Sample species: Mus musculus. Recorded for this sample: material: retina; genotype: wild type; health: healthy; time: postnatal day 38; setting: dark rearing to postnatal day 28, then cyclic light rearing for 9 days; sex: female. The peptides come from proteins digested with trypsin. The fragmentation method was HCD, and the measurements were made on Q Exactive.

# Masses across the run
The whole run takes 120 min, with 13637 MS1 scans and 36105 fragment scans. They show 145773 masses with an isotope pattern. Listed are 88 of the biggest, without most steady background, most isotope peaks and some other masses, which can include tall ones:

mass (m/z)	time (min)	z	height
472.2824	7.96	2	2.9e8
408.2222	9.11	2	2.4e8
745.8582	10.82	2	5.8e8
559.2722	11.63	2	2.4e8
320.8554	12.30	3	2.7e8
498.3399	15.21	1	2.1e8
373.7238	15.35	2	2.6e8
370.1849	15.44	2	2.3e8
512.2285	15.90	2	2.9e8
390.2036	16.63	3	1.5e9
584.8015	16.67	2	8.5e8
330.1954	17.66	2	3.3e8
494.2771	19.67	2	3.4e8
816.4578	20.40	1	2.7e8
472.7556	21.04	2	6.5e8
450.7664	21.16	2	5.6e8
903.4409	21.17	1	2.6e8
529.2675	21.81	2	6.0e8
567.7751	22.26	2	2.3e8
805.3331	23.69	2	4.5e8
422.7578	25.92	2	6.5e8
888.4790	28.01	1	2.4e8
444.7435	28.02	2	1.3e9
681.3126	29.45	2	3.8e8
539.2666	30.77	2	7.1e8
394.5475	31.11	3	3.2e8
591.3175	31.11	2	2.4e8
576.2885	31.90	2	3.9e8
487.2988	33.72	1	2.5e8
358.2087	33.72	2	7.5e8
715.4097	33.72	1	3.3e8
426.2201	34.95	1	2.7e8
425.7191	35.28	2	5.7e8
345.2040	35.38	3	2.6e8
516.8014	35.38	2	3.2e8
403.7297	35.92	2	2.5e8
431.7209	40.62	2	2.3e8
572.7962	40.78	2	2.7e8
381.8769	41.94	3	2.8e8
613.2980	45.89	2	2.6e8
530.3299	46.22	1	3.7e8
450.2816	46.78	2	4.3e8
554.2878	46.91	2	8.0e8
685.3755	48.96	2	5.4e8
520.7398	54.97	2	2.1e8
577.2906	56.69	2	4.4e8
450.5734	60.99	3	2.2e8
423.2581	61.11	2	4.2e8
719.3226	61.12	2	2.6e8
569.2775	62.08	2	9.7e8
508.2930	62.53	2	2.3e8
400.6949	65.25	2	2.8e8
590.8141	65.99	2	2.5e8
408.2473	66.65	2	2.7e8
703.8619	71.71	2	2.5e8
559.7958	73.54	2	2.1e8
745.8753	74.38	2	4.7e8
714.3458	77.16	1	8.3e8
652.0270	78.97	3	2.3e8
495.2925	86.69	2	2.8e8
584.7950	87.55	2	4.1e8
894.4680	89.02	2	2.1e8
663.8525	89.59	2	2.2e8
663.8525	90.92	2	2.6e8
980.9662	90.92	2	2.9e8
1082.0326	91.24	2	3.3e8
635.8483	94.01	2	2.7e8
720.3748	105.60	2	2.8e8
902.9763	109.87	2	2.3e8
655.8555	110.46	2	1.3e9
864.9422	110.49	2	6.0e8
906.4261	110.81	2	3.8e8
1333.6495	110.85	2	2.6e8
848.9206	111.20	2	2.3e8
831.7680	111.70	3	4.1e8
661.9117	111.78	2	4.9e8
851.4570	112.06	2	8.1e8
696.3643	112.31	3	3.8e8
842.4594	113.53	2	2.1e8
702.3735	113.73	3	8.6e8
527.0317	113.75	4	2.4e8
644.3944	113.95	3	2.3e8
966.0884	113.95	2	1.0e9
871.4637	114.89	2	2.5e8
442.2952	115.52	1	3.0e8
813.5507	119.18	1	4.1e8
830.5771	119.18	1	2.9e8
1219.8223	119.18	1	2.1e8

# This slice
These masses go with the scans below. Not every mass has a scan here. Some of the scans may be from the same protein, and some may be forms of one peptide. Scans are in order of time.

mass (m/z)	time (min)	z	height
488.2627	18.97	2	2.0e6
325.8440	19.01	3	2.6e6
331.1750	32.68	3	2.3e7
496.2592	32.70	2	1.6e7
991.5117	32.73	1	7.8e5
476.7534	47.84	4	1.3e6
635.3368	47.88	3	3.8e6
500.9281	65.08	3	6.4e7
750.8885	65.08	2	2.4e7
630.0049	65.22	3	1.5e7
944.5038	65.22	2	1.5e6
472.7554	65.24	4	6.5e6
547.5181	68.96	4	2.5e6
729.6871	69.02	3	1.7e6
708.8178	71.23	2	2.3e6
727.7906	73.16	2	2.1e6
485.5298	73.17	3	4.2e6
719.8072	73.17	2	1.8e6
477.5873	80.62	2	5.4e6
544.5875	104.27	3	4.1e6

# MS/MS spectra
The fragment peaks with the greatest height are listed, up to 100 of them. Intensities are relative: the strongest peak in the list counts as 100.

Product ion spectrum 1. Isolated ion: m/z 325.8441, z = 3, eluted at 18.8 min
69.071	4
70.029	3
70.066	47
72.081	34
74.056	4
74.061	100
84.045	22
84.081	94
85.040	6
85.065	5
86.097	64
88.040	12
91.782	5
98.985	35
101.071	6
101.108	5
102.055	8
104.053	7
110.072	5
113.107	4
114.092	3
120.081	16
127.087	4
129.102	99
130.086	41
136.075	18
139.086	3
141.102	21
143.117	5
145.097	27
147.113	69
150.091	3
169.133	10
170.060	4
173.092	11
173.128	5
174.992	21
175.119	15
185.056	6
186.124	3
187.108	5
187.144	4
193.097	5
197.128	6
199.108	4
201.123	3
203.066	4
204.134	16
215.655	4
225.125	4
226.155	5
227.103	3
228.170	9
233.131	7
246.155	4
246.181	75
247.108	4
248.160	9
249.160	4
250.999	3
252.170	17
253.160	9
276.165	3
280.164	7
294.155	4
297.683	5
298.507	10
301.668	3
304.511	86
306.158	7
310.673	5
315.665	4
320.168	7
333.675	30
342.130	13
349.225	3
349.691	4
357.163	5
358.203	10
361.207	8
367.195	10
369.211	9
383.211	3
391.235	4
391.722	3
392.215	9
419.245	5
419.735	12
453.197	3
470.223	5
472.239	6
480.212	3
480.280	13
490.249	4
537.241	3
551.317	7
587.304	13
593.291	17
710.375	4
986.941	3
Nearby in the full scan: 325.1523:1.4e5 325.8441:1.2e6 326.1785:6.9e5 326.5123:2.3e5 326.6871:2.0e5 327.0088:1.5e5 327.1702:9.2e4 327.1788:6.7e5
Identified fragments:
Imm-P: 70.066
Imm-V: 72.081
y1++: 74.061
Imm-E-H2O: 84.045
Imm-K-NH3: 84.081
Imm-L/I: 86.097
Imm-D: 88.040
Imm-K: 101.108
Imm-E: 102.055
Imm-M: 104.053
y1-H2O: 129.102
y1-NH3: 130.086
y1: 147.113
b2-CH4SO: 197.128
y2-H2O: 228.170
a2: 233.131
y2: 246.181
y5++: 294.155
p-CH4SO+++: 304.511
p-NH3+++: 320.168
internal PED: 342.130
y6-NH3++: 349.691
b6-NH3++: 357.163
y6++: 358.203
y3: 361.207
internal KPED: 470.223
y4-H2O: 472.239
y4: 490.249
b5-CH4SO: 551.317
y5: 587.304
Proposed sequence: M(ox)IKPEDVK (99%)
Source protein: Recoverin (Rcvrn, P34057)

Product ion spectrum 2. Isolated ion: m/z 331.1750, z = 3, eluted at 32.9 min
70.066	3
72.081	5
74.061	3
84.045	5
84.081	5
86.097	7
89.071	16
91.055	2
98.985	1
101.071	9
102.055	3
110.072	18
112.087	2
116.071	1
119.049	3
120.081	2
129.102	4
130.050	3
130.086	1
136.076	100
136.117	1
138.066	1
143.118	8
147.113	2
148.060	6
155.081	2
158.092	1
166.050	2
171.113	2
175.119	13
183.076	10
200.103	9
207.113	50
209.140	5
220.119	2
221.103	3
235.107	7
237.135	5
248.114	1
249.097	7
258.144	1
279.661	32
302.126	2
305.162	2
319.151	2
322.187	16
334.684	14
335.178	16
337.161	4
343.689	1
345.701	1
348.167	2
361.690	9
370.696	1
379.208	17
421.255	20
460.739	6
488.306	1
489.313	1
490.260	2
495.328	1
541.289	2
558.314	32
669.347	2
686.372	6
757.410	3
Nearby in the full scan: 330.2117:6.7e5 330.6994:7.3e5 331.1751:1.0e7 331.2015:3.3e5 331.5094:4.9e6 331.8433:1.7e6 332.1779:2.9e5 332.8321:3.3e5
Identified fragments:
Imm-V: 72.081
Imm-Q-NH3: 84.045
Imm-Q: 101.071
Imm-H: 110.072
Imm-R-NH3: 112.087
Imm-F: 120.081
Imm-Y: 136.076
y1-NH3: 158.092
y1: 175.119
internal AQ: 200.103
a2: 207.113
internal HV-CO: 209.140
b2: 235.107
internal HV: 237.135
y4++: 279.661
y2-NH3: 305.162
y2: 322.187
y5-NH3++: 335.178
internal AQH: 337.161
y5++: 343.689
y6-NH3++: 370.696
y6++: 379.208
y3: 421.255
y7++: 460.739
y4-NH3: 541.289
y4: 558.314
y5-NH3: 669.347
y5: 686.372
y6: 757.410
Proposed sequence: AYAQHVFR (99%)
Source protein: Recoverin (Rcvrn, P34057)

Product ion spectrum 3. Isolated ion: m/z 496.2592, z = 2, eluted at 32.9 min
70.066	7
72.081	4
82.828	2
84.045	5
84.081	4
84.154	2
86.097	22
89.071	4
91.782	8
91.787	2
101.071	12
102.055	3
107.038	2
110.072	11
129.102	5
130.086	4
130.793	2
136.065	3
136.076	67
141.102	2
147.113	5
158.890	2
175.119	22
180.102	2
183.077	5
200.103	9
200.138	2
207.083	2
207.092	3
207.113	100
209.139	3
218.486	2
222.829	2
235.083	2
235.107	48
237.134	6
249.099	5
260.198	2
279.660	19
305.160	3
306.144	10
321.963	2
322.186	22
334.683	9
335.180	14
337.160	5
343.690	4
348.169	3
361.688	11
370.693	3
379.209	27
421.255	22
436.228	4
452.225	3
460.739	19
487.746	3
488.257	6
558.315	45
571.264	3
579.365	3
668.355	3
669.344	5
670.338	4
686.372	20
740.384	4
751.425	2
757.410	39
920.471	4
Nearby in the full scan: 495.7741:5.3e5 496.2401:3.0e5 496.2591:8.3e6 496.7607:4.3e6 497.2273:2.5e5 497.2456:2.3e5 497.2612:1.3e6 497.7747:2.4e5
The same neutral mass as scan 2, in a different charge state and at about the same time. The peaks in common include scan 2's y3, y4, y4++, y5, y5++, y6, y6++ and y7++.
Identified fragments:
Imm-V: 72.081
Imm-Q-NH3: 84.045
Imm-Q: 101.071
Imm-H: 110.072
Imm-Y: 136.076
y1: 175.119
internal AQ: 200.103
a2: 207.113
internal HV-CO: 209.139
b2: 235.107
internal HV: 237.134
y4++: 279.660
y2-NH3: 305.160
b3: 306.144
y2: 322.186
y5-NH3++: 335.180
internal AQH: 337.160
y5++: 343.690
y6-NH3++: 370.693
y6++: 379.209
y3: 421.255
internal AQHV: 436.228
y7-NH3++: 452.225
y7++: 460.739
p-NH3++: 487.746
y4: 558.315
b5: 571.264
y5-NH3: 669.344
y5: 686.372
y6-NH3: 740.384
y6: 757.410
y7: 920.471
Proposed sequence: AYAQHVFR (99%)
Source protein: Recoverin (Rcvrn, P34057)

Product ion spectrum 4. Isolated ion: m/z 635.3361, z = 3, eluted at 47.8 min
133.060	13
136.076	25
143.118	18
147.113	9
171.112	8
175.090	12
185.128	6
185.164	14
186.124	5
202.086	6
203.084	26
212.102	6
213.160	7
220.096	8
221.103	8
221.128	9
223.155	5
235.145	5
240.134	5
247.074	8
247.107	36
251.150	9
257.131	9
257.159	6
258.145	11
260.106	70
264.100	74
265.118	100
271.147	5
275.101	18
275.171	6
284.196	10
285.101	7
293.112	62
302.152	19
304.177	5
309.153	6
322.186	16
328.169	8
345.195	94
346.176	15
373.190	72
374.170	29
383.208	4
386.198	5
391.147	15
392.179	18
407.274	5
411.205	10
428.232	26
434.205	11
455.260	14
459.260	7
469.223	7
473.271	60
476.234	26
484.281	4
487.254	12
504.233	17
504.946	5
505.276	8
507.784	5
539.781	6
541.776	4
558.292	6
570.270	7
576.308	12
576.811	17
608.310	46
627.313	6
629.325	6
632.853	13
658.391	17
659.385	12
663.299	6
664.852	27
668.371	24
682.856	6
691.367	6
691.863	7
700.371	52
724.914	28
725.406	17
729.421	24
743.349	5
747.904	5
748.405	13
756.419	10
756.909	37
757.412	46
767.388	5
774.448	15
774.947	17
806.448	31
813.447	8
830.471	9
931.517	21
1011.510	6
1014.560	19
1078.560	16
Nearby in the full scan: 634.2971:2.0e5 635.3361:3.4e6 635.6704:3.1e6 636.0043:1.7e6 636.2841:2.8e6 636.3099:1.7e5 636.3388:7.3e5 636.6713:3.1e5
Identified fragments:
Imm-Y: 136.076
y1: 147.113
internal IA: 185.128
internal VI-CO: 185.164
internal GK: 186.124
internal VI: 213.160
internal LH-CO: 223.155
internal LH: 251.150
y2-H2O: 257.159
y2-NH3: 258.145
a2: 265.118
b2-H2O: 275.101
y2: 275.171
internal VIA: 284.196
internal HM(ox): 285.101
b2: 293.112
internal ALH: 322.186
b3-H2O: 374.170
b3: 392.179
y4-H2O: 455.260
internal ALHM(ox): 469.223
y4: 473.271
b4-H2O: 487.254
y14+++: 504.946
y14+++ isotope: 505.276
y10-CH4SO++: 507.784
y10++: 539.781
b5-H2O: 558.292
b5: 576.308
y11++: 608.310
p-H2O+++: 629.325
y12-CH4SO++: 632.853
y6: 658.391
y12++: 664.852
y13-CH4SO++: 668.371
y13-H2O++: 691.367
y13-NH3++: 691.863
y13++: 700.371
y14-CH4SO++: 724.914
y7: 729.421
y14-H2O++: 747.904
y14-NH3++: 748.405
y14++: 756.909
y14++ isotope: 757.412
y15-CH4SO++: 774.448
y15-CH4SO++ isotope: 774.947
y15++: 806.448
y8-NH3: 813.447
y8: 830.471
y9: 931.517
y10-CH4SO: 1014.560
y10: 1078.560
Proposed sequence: EYVIALHM(ox)TTAGKPTQK (99%)
Source protein: Recoverin (Rcvrn, P34057)

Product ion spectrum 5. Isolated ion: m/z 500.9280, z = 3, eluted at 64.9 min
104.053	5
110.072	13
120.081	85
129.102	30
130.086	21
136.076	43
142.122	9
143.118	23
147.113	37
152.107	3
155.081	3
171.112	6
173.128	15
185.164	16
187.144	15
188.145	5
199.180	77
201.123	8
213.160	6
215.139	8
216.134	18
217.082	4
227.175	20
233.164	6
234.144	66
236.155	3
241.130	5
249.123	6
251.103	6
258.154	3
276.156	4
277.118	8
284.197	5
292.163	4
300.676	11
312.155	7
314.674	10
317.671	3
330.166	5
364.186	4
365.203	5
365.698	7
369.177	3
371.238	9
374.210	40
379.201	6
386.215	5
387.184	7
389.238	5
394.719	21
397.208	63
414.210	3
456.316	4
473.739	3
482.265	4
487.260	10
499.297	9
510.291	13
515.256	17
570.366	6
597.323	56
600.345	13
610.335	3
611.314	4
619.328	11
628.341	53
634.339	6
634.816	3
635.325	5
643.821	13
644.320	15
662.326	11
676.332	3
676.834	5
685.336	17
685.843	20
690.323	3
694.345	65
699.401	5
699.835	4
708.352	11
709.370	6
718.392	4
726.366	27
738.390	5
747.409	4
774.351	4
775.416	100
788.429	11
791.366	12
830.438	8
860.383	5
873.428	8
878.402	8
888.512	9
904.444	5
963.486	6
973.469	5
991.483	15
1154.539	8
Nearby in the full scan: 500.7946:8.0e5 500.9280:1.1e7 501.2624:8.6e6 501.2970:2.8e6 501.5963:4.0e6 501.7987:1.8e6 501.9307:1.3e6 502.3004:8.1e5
Identified fragments:
Imm-F: 120.081
y1-H2O: 129.102
y1-NH3: 130.086
Imm-Y: 136.076
y1: 147.113
internal SI-CO: 173.128
a2: 187.144
a2 isotope: 188.145
internal SI: 201.123
b2: 215.139
y2-H2O: 216.134
internal ES: 217.082
y2: 234.144
internal EF-CO: 249.123
internal YS: 251.103
internal TR: 258.154
internal EF: 277.118
internal ESI-H2O: 312.155
b5++: 314.674
internal ESI: 330.166
internal SIY: 364.186
b3: 371.238
y3-H2O: 379.201
internal TRQ: 386.215
y3: 397.208
internal RQE: 414.210
b4: 499.297
y4: 510.291
internal TRQE: 515.256
y5: 597.323
a5: 600.345
b5-H2O: 610.335
b5-NH3: 611.314
b5: 628.341
y10-H2O++: 634.816
y10++: 643.821
y10++ isotope: 644.320
y11-H2O++: 685.336
y11-H2O++ isotope: 685.843
y11++: 694.345
y6-H2O: 708.352
y6: 726.366
y7: 873.428
b7: 904.444
a8: 963.486
b8-H2O: 973.469
b8: 991.483
Proposed sequence: ITRQEFESIYSK (99%)
Source protein: Recoverin (Rcvrn, P34057)

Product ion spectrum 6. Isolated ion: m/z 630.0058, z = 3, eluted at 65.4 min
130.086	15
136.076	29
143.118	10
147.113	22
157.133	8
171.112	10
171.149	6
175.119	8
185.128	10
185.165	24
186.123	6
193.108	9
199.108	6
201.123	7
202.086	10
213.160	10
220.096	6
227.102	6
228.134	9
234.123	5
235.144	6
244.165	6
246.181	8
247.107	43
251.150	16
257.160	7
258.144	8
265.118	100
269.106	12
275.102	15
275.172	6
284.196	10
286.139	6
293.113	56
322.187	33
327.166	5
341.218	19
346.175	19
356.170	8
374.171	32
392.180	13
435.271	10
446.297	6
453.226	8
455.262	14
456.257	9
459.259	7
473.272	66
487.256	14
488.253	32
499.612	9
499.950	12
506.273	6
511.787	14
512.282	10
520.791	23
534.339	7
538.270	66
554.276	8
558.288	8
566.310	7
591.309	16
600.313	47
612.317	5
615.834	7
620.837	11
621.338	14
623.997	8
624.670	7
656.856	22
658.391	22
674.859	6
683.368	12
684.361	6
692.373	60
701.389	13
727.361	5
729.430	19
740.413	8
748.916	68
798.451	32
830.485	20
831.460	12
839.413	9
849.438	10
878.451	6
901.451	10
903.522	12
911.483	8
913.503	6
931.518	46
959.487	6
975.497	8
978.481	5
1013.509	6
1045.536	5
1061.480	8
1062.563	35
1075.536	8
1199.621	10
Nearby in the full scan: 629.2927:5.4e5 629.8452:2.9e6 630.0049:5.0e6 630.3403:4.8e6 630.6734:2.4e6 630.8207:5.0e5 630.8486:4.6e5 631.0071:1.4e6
Relative to scan 4, the neutral mass is about 15.99 Da lighter. Recurring here: scan 4's b2, b3, y1, y2, y4, y6, y7 and y9. Moved by the same mass, divided by the ion's charge: scan 4's y10 to 1062.563, y11++ to 600.313, y12++ to 656.856, y13++ to 692.373, y14++ to 748.916.
Identified fragments:
y1-NH3: 130.086
Imm-Y: 136.076
y1: 147.113
internal IA-CO: 157.133
internal PT-CO: 171.112
internal IA: 185.128
internal VI-CO: 185.165
internal GK: 186.123
internal PT: 199.108
internal VI: 213.160
y4-H2O++: 228.134
internal LH: 251.150
y2-H2O: 257.160
y2-NH3: 258.144
a2: 265.118
internal HM: 269.106
b2-H2O: 275.102
y2: 275.172
internal VIA: 284.196
b2: 293.113
internal ALH: 322.187
internal PTQ: 327.166
b3-H2O: 374.171
b3: 392.180
internal IALH: 435.271
internal ALHM: 453.226
y4-H2O: 455.262
y4: 473.272
b4-H2O: 487.256
y14+++: 499.612
y14+++ isotope: 499.950
b5-H2O: 558.288
y11-H2O++: 591.309
y11++: 600.313
p-H2O+++: 623.997
y12++: 656.856
y6: 658.391
y13-H2O++: 683.368
y13++: 692.373
y7: 729.430
y14++: 748.916
y15++: 798.451
y9-H2O: 913.503
y9: 931.518
y10-NH3: 1045.536
y10: 1062.563
y11: 1199.621
Proposed sequence: EYVIALHMTTAGKPTQK (99%)
Source protein: Recoverin (Rcvrn, P34057)

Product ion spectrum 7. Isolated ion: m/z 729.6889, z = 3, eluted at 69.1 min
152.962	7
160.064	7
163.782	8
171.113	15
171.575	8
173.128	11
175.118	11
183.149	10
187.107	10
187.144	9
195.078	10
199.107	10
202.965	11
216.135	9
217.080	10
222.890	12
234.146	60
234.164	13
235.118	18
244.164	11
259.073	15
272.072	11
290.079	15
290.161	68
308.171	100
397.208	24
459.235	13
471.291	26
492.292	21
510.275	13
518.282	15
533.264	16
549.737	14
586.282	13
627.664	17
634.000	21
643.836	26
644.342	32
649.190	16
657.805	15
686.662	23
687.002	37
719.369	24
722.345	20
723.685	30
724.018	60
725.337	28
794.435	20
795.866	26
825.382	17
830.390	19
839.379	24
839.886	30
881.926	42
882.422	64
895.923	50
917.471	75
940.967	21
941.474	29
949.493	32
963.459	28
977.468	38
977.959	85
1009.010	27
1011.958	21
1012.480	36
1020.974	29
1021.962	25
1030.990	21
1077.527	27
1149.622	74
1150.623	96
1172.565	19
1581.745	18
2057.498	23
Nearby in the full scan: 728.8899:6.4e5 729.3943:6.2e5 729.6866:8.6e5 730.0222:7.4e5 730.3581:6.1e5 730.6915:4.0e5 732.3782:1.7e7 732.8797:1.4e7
Compared with scan 5, the neutral mass is about 686.28 Da heavier. Shared peaks include scan 5's y2 and y3. Shifted by that mass, divided by the ion's charge: that scan's b5++ to 657.805 (b11++ here).
Identified fragments:
y3++: 199.107
y2-H2O: 216.135
y2: 234.146
b2-H2O: 272.072
b2: 290.079
y5-H2O++: 290.161
y3: 397.208
b11++: 657.805
b12-H2O++: 722.345
p-H2O+++: 723.685
p-NH3+++: 724.018
b13++: 795.866
b14-H2O++: 830.390
b14++: 839.379
b14++ isotope: 839.886
b15++: 895.923
y16-NH3++: 940.967
y16-NH3++ isotope: 941.474
y16++: 949.493
b16++: 977.468
b17-H2O++: 1011.958
b17-NH3++: 1012.480
b17++: 1020.974
Proposed sequence: EC(cam)PSGRITRQEFESIYSK (90%)
Source protein: Recoverin (Rcvrn, P34057)

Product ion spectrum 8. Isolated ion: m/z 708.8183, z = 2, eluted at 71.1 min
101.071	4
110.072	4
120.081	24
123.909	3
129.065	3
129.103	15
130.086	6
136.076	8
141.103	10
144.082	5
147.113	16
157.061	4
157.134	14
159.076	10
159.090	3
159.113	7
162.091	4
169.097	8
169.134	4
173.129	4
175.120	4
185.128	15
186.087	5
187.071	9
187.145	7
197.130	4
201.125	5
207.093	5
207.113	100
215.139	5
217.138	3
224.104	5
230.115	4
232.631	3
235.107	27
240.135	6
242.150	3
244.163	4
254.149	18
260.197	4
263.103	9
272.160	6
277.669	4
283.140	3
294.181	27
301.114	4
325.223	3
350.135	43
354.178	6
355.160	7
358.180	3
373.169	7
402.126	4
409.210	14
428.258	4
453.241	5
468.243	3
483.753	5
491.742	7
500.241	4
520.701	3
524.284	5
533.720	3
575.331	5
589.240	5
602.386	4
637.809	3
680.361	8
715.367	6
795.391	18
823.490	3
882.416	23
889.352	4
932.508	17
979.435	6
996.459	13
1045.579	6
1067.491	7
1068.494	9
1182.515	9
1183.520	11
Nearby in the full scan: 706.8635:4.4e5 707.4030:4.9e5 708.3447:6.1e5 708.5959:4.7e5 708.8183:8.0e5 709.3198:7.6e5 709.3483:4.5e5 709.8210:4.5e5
Identified fragments:
Imm-F: 120.081
y1-H2O: 129.103
y1-NH3: 130.086
y1: 147.113
internal GT: 159.076
internal AN: 186.087
internal DA: 187.071
internal TL-CO: 187.145
internal TL-H2O: 197.130
a2: 207.113
internal TL: 215.139
b2: 235.107
internal GTL-H2O: 254.149
internal FD: 263.103
internal GTL: 272.160
y2: 294.181
internal DAN: 301.114
b3: 350.135
y3: 409.210
y6: 680.361
y7: 795.391
y8: 882.416
y9-NH3: 979.435
y9: 996.459
y10: 1067.491
y10 isotope: 1068.494
y11: 1182.515
y11 isotope: 1183.520
Proposed sequence: SFDANSDGTLDFK (99%)
Source protein: Recoverin (Rcvrn, P34057)

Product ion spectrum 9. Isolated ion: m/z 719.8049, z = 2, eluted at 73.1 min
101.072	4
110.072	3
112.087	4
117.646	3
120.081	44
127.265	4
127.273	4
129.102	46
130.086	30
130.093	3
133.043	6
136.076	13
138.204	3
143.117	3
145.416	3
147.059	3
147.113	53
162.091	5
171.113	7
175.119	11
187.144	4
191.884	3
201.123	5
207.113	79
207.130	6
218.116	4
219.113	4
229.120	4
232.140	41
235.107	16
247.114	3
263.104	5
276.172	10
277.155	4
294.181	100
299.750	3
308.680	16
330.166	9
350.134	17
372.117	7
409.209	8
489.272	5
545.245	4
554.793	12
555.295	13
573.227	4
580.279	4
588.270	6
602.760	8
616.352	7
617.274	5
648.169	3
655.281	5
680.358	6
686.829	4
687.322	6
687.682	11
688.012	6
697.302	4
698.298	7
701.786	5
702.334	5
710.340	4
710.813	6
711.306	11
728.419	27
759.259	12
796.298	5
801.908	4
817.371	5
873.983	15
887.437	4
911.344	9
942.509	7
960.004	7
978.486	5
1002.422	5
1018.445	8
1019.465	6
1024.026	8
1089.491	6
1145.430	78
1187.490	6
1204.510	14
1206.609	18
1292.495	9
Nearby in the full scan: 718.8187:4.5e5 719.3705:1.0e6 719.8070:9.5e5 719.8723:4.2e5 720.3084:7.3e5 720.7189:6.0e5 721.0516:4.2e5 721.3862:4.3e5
Relative to scan 8, the neutral mass is about 21.97 Da heavier. Shared peaks include scan 8's b2, b3, y1, y2, y3 and y6. Shifted by that mass: that scan's y7 to 817.371, y9 to 1018.445, y11 to 1204.510.
Identified fragments:
Imm-F: 120.081
y1-H2O: 129.102
y1-NH3: 130.086
y1: 147.113
internal LD-CO: 201.123
a2: 207.113
internal LD: 229.120
b2: 235.107
internal FD: 263.104
y2-H2O: 276.172
y2-NH3: 277.155
y2: 294.181
internal TLD: 330.166
b3: 350.134
y3: 409.209
y10++: 545.245
y11++: 602.760
y6: 680.358
p-H2O++: 710.813
p-NH3++: 711.306
b7: 759.259
y7: 817.371
y9: 1018.445
y10: 1089.491
b11: 1145.430
y11-NH3: 1187.490
y11: 1204.510
b12: 1292.495
Proposed sequence: SFDANSDGTLDFK with a sodium ion in place of a proton (+21.982 Da) (unlocalised) (90%)
Source protein: Recoverin (Rcvrn, P34057)

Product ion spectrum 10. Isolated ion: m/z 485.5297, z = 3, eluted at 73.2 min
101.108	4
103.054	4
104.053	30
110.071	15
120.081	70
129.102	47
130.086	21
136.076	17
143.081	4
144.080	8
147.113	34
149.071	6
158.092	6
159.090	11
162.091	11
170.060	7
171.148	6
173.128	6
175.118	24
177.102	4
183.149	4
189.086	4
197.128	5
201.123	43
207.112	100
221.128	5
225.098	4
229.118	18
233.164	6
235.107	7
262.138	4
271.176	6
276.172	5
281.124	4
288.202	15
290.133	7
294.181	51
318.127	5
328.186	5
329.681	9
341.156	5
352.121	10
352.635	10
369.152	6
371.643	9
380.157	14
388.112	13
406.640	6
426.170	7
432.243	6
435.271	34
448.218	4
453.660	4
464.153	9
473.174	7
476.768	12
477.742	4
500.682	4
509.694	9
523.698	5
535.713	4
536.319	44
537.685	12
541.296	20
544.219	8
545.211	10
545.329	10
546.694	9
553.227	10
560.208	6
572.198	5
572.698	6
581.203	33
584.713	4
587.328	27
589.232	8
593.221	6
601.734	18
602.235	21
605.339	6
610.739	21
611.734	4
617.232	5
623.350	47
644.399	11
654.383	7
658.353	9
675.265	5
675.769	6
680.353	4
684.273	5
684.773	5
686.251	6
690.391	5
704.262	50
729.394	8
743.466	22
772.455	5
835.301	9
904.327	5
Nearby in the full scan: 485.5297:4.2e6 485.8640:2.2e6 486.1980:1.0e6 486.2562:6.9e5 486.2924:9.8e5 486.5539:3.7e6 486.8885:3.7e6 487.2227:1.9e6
Against scan 8, this peptide measures about 37.95 Da heavier. Recurring here: that scan's b2, y1 and y2.
Identified fragments:
Imm-K: 101.108
Imm-F: 120.081
y1-H2O: 129.102
y1-NH3: 130.086
y1: 147.113
a2: 207.112
b2: 235.107
y2-H2O: 276.172
y2: 294.181
y10+++: 369.152
y10-H2O++: 544.219
y10++: 553.227
y11-H2O++: 601.734
y11-H2O++ isotope: 602.235
y11++: 610.739
y12-H2O++: 675.265
y12-H2O++ isotope: 675.769
y12++: 684.273
y12++ isotope: 684.773
Proposed sequence: SFDANSDGTLDFK and a calcium ion in place of two protons (+37.947 Da), position not fixed by the fragments (90%)
Source protein: Recoverin (Rcvrn, P34057)

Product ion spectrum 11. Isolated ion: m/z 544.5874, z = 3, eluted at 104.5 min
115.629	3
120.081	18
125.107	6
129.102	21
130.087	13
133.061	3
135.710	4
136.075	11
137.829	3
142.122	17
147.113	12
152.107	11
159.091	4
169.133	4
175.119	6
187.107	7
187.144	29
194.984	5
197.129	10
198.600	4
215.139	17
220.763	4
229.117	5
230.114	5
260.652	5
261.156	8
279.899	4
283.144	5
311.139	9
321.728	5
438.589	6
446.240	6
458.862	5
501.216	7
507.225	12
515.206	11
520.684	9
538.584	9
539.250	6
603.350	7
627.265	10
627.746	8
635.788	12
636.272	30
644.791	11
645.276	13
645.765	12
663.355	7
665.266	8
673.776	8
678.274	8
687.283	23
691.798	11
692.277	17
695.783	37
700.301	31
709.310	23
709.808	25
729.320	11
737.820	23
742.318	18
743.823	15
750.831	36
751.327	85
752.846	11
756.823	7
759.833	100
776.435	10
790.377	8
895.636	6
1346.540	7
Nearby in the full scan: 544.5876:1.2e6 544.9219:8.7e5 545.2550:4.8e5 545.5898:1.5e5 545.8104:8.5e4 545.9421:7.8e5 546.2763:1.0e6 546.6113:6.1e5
Identified fragments:
Imm-F: 120.081
y1-H2O: 129.102
y1-NH3: 130.087
y1: 147.113
a2: 187.144
b2-H2O: 197.129
b2: 215.139
y2: 261.156
p-H2O+++: 538.584
y6: 603.350
y11-H2O++: 635.788
y11-NH3++: 636.272
y11++: 644.791
y12-H2O++: 700.301
y12++: 709.310
y12++ isotope: 709.808
y13-H2O++: 750.831
y13-NH3++: 751.327
y13++: 759.833
Proposed sequence: LTEEEFIEGTLANK and a calcium ion in place of two protons (+37.947 Da), position not fixed by the fragments (40%)
Source protein: Recoverin (Rcvrn, P34057), if the peptide is right

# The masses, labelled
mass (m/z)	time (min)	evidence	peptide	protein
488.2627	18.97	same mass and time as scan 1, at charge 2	M(ox)IKPEDVK	Rcvrn
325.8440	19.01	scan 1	M(ox)IKPEDVK	Rcvrn
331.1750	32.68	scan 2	AYAQHVFR	Rcvrn
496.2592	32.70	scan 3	AYAQHVFR	Rcvrn
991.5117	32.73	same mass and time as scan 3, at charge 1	AYAQHVFR	Rcvrn
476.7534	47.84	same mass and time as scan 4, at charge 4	EYVIALHM(ox)TTAGKPTQK	Rcvrn
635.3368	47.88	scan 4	EYVIALHM(ox)TTAGKPTQK	Rcvrn
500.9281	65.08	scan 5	ITRQEFESIYSK	Rcvrn
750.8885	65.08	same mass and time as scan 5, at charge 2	ITRQEFESIYSK	Rcvrn
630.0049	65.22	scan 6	EYVIALHMTTAGKPTQK	Rcvrn
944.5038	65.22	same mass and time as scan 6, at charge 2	EYVIALHMTTAGKPTQK	Rcvrn
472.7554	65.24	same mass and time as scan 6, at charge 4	EYVIALHMTTAGKPTQK	Rcvrn
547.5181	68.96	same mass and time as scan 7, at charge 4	EC(cam)PSGRITRQEFESIYSK	Rcvrn
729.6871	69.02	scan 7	EC(cam)PSGRITRQEFESIYSK	Rcvrn
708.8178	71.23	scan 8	SFDANSDGTLDFK	Rcvrn
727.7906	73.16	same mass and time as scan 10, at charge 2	SFDANSDGTLDFK and a calcium ion in place of two protons (+37.947 Da), position not fixed by the fragments	Rcvrn
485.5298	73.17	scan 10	SFDANSDGTLDFK with a calcium ion in place of two protons (+37.947 Da) (unlocalised)	Rcvrn
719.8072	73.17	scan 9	SFDANSDGTLDFK plus a sodium ion in place of a proton (+21.982 Da), site not determined	Rcvrn
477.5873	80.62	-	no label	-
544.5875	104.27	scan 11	LTEEEFIEGTLANK + a calcium ion in place of two protons (+37.947 Da) (site open) (only a guess)	Rcvrn, if the peptide is right

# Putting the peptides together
- Scans 1, 2, 3, 4, 5, 6, 7, 8, 9 and 10: 6 peptides of Recoverin (Rcvrn, P34057). These scans cover residues 38-55, 64-101 and 132-139 of its 202 residues. Scan 11 may belong here too.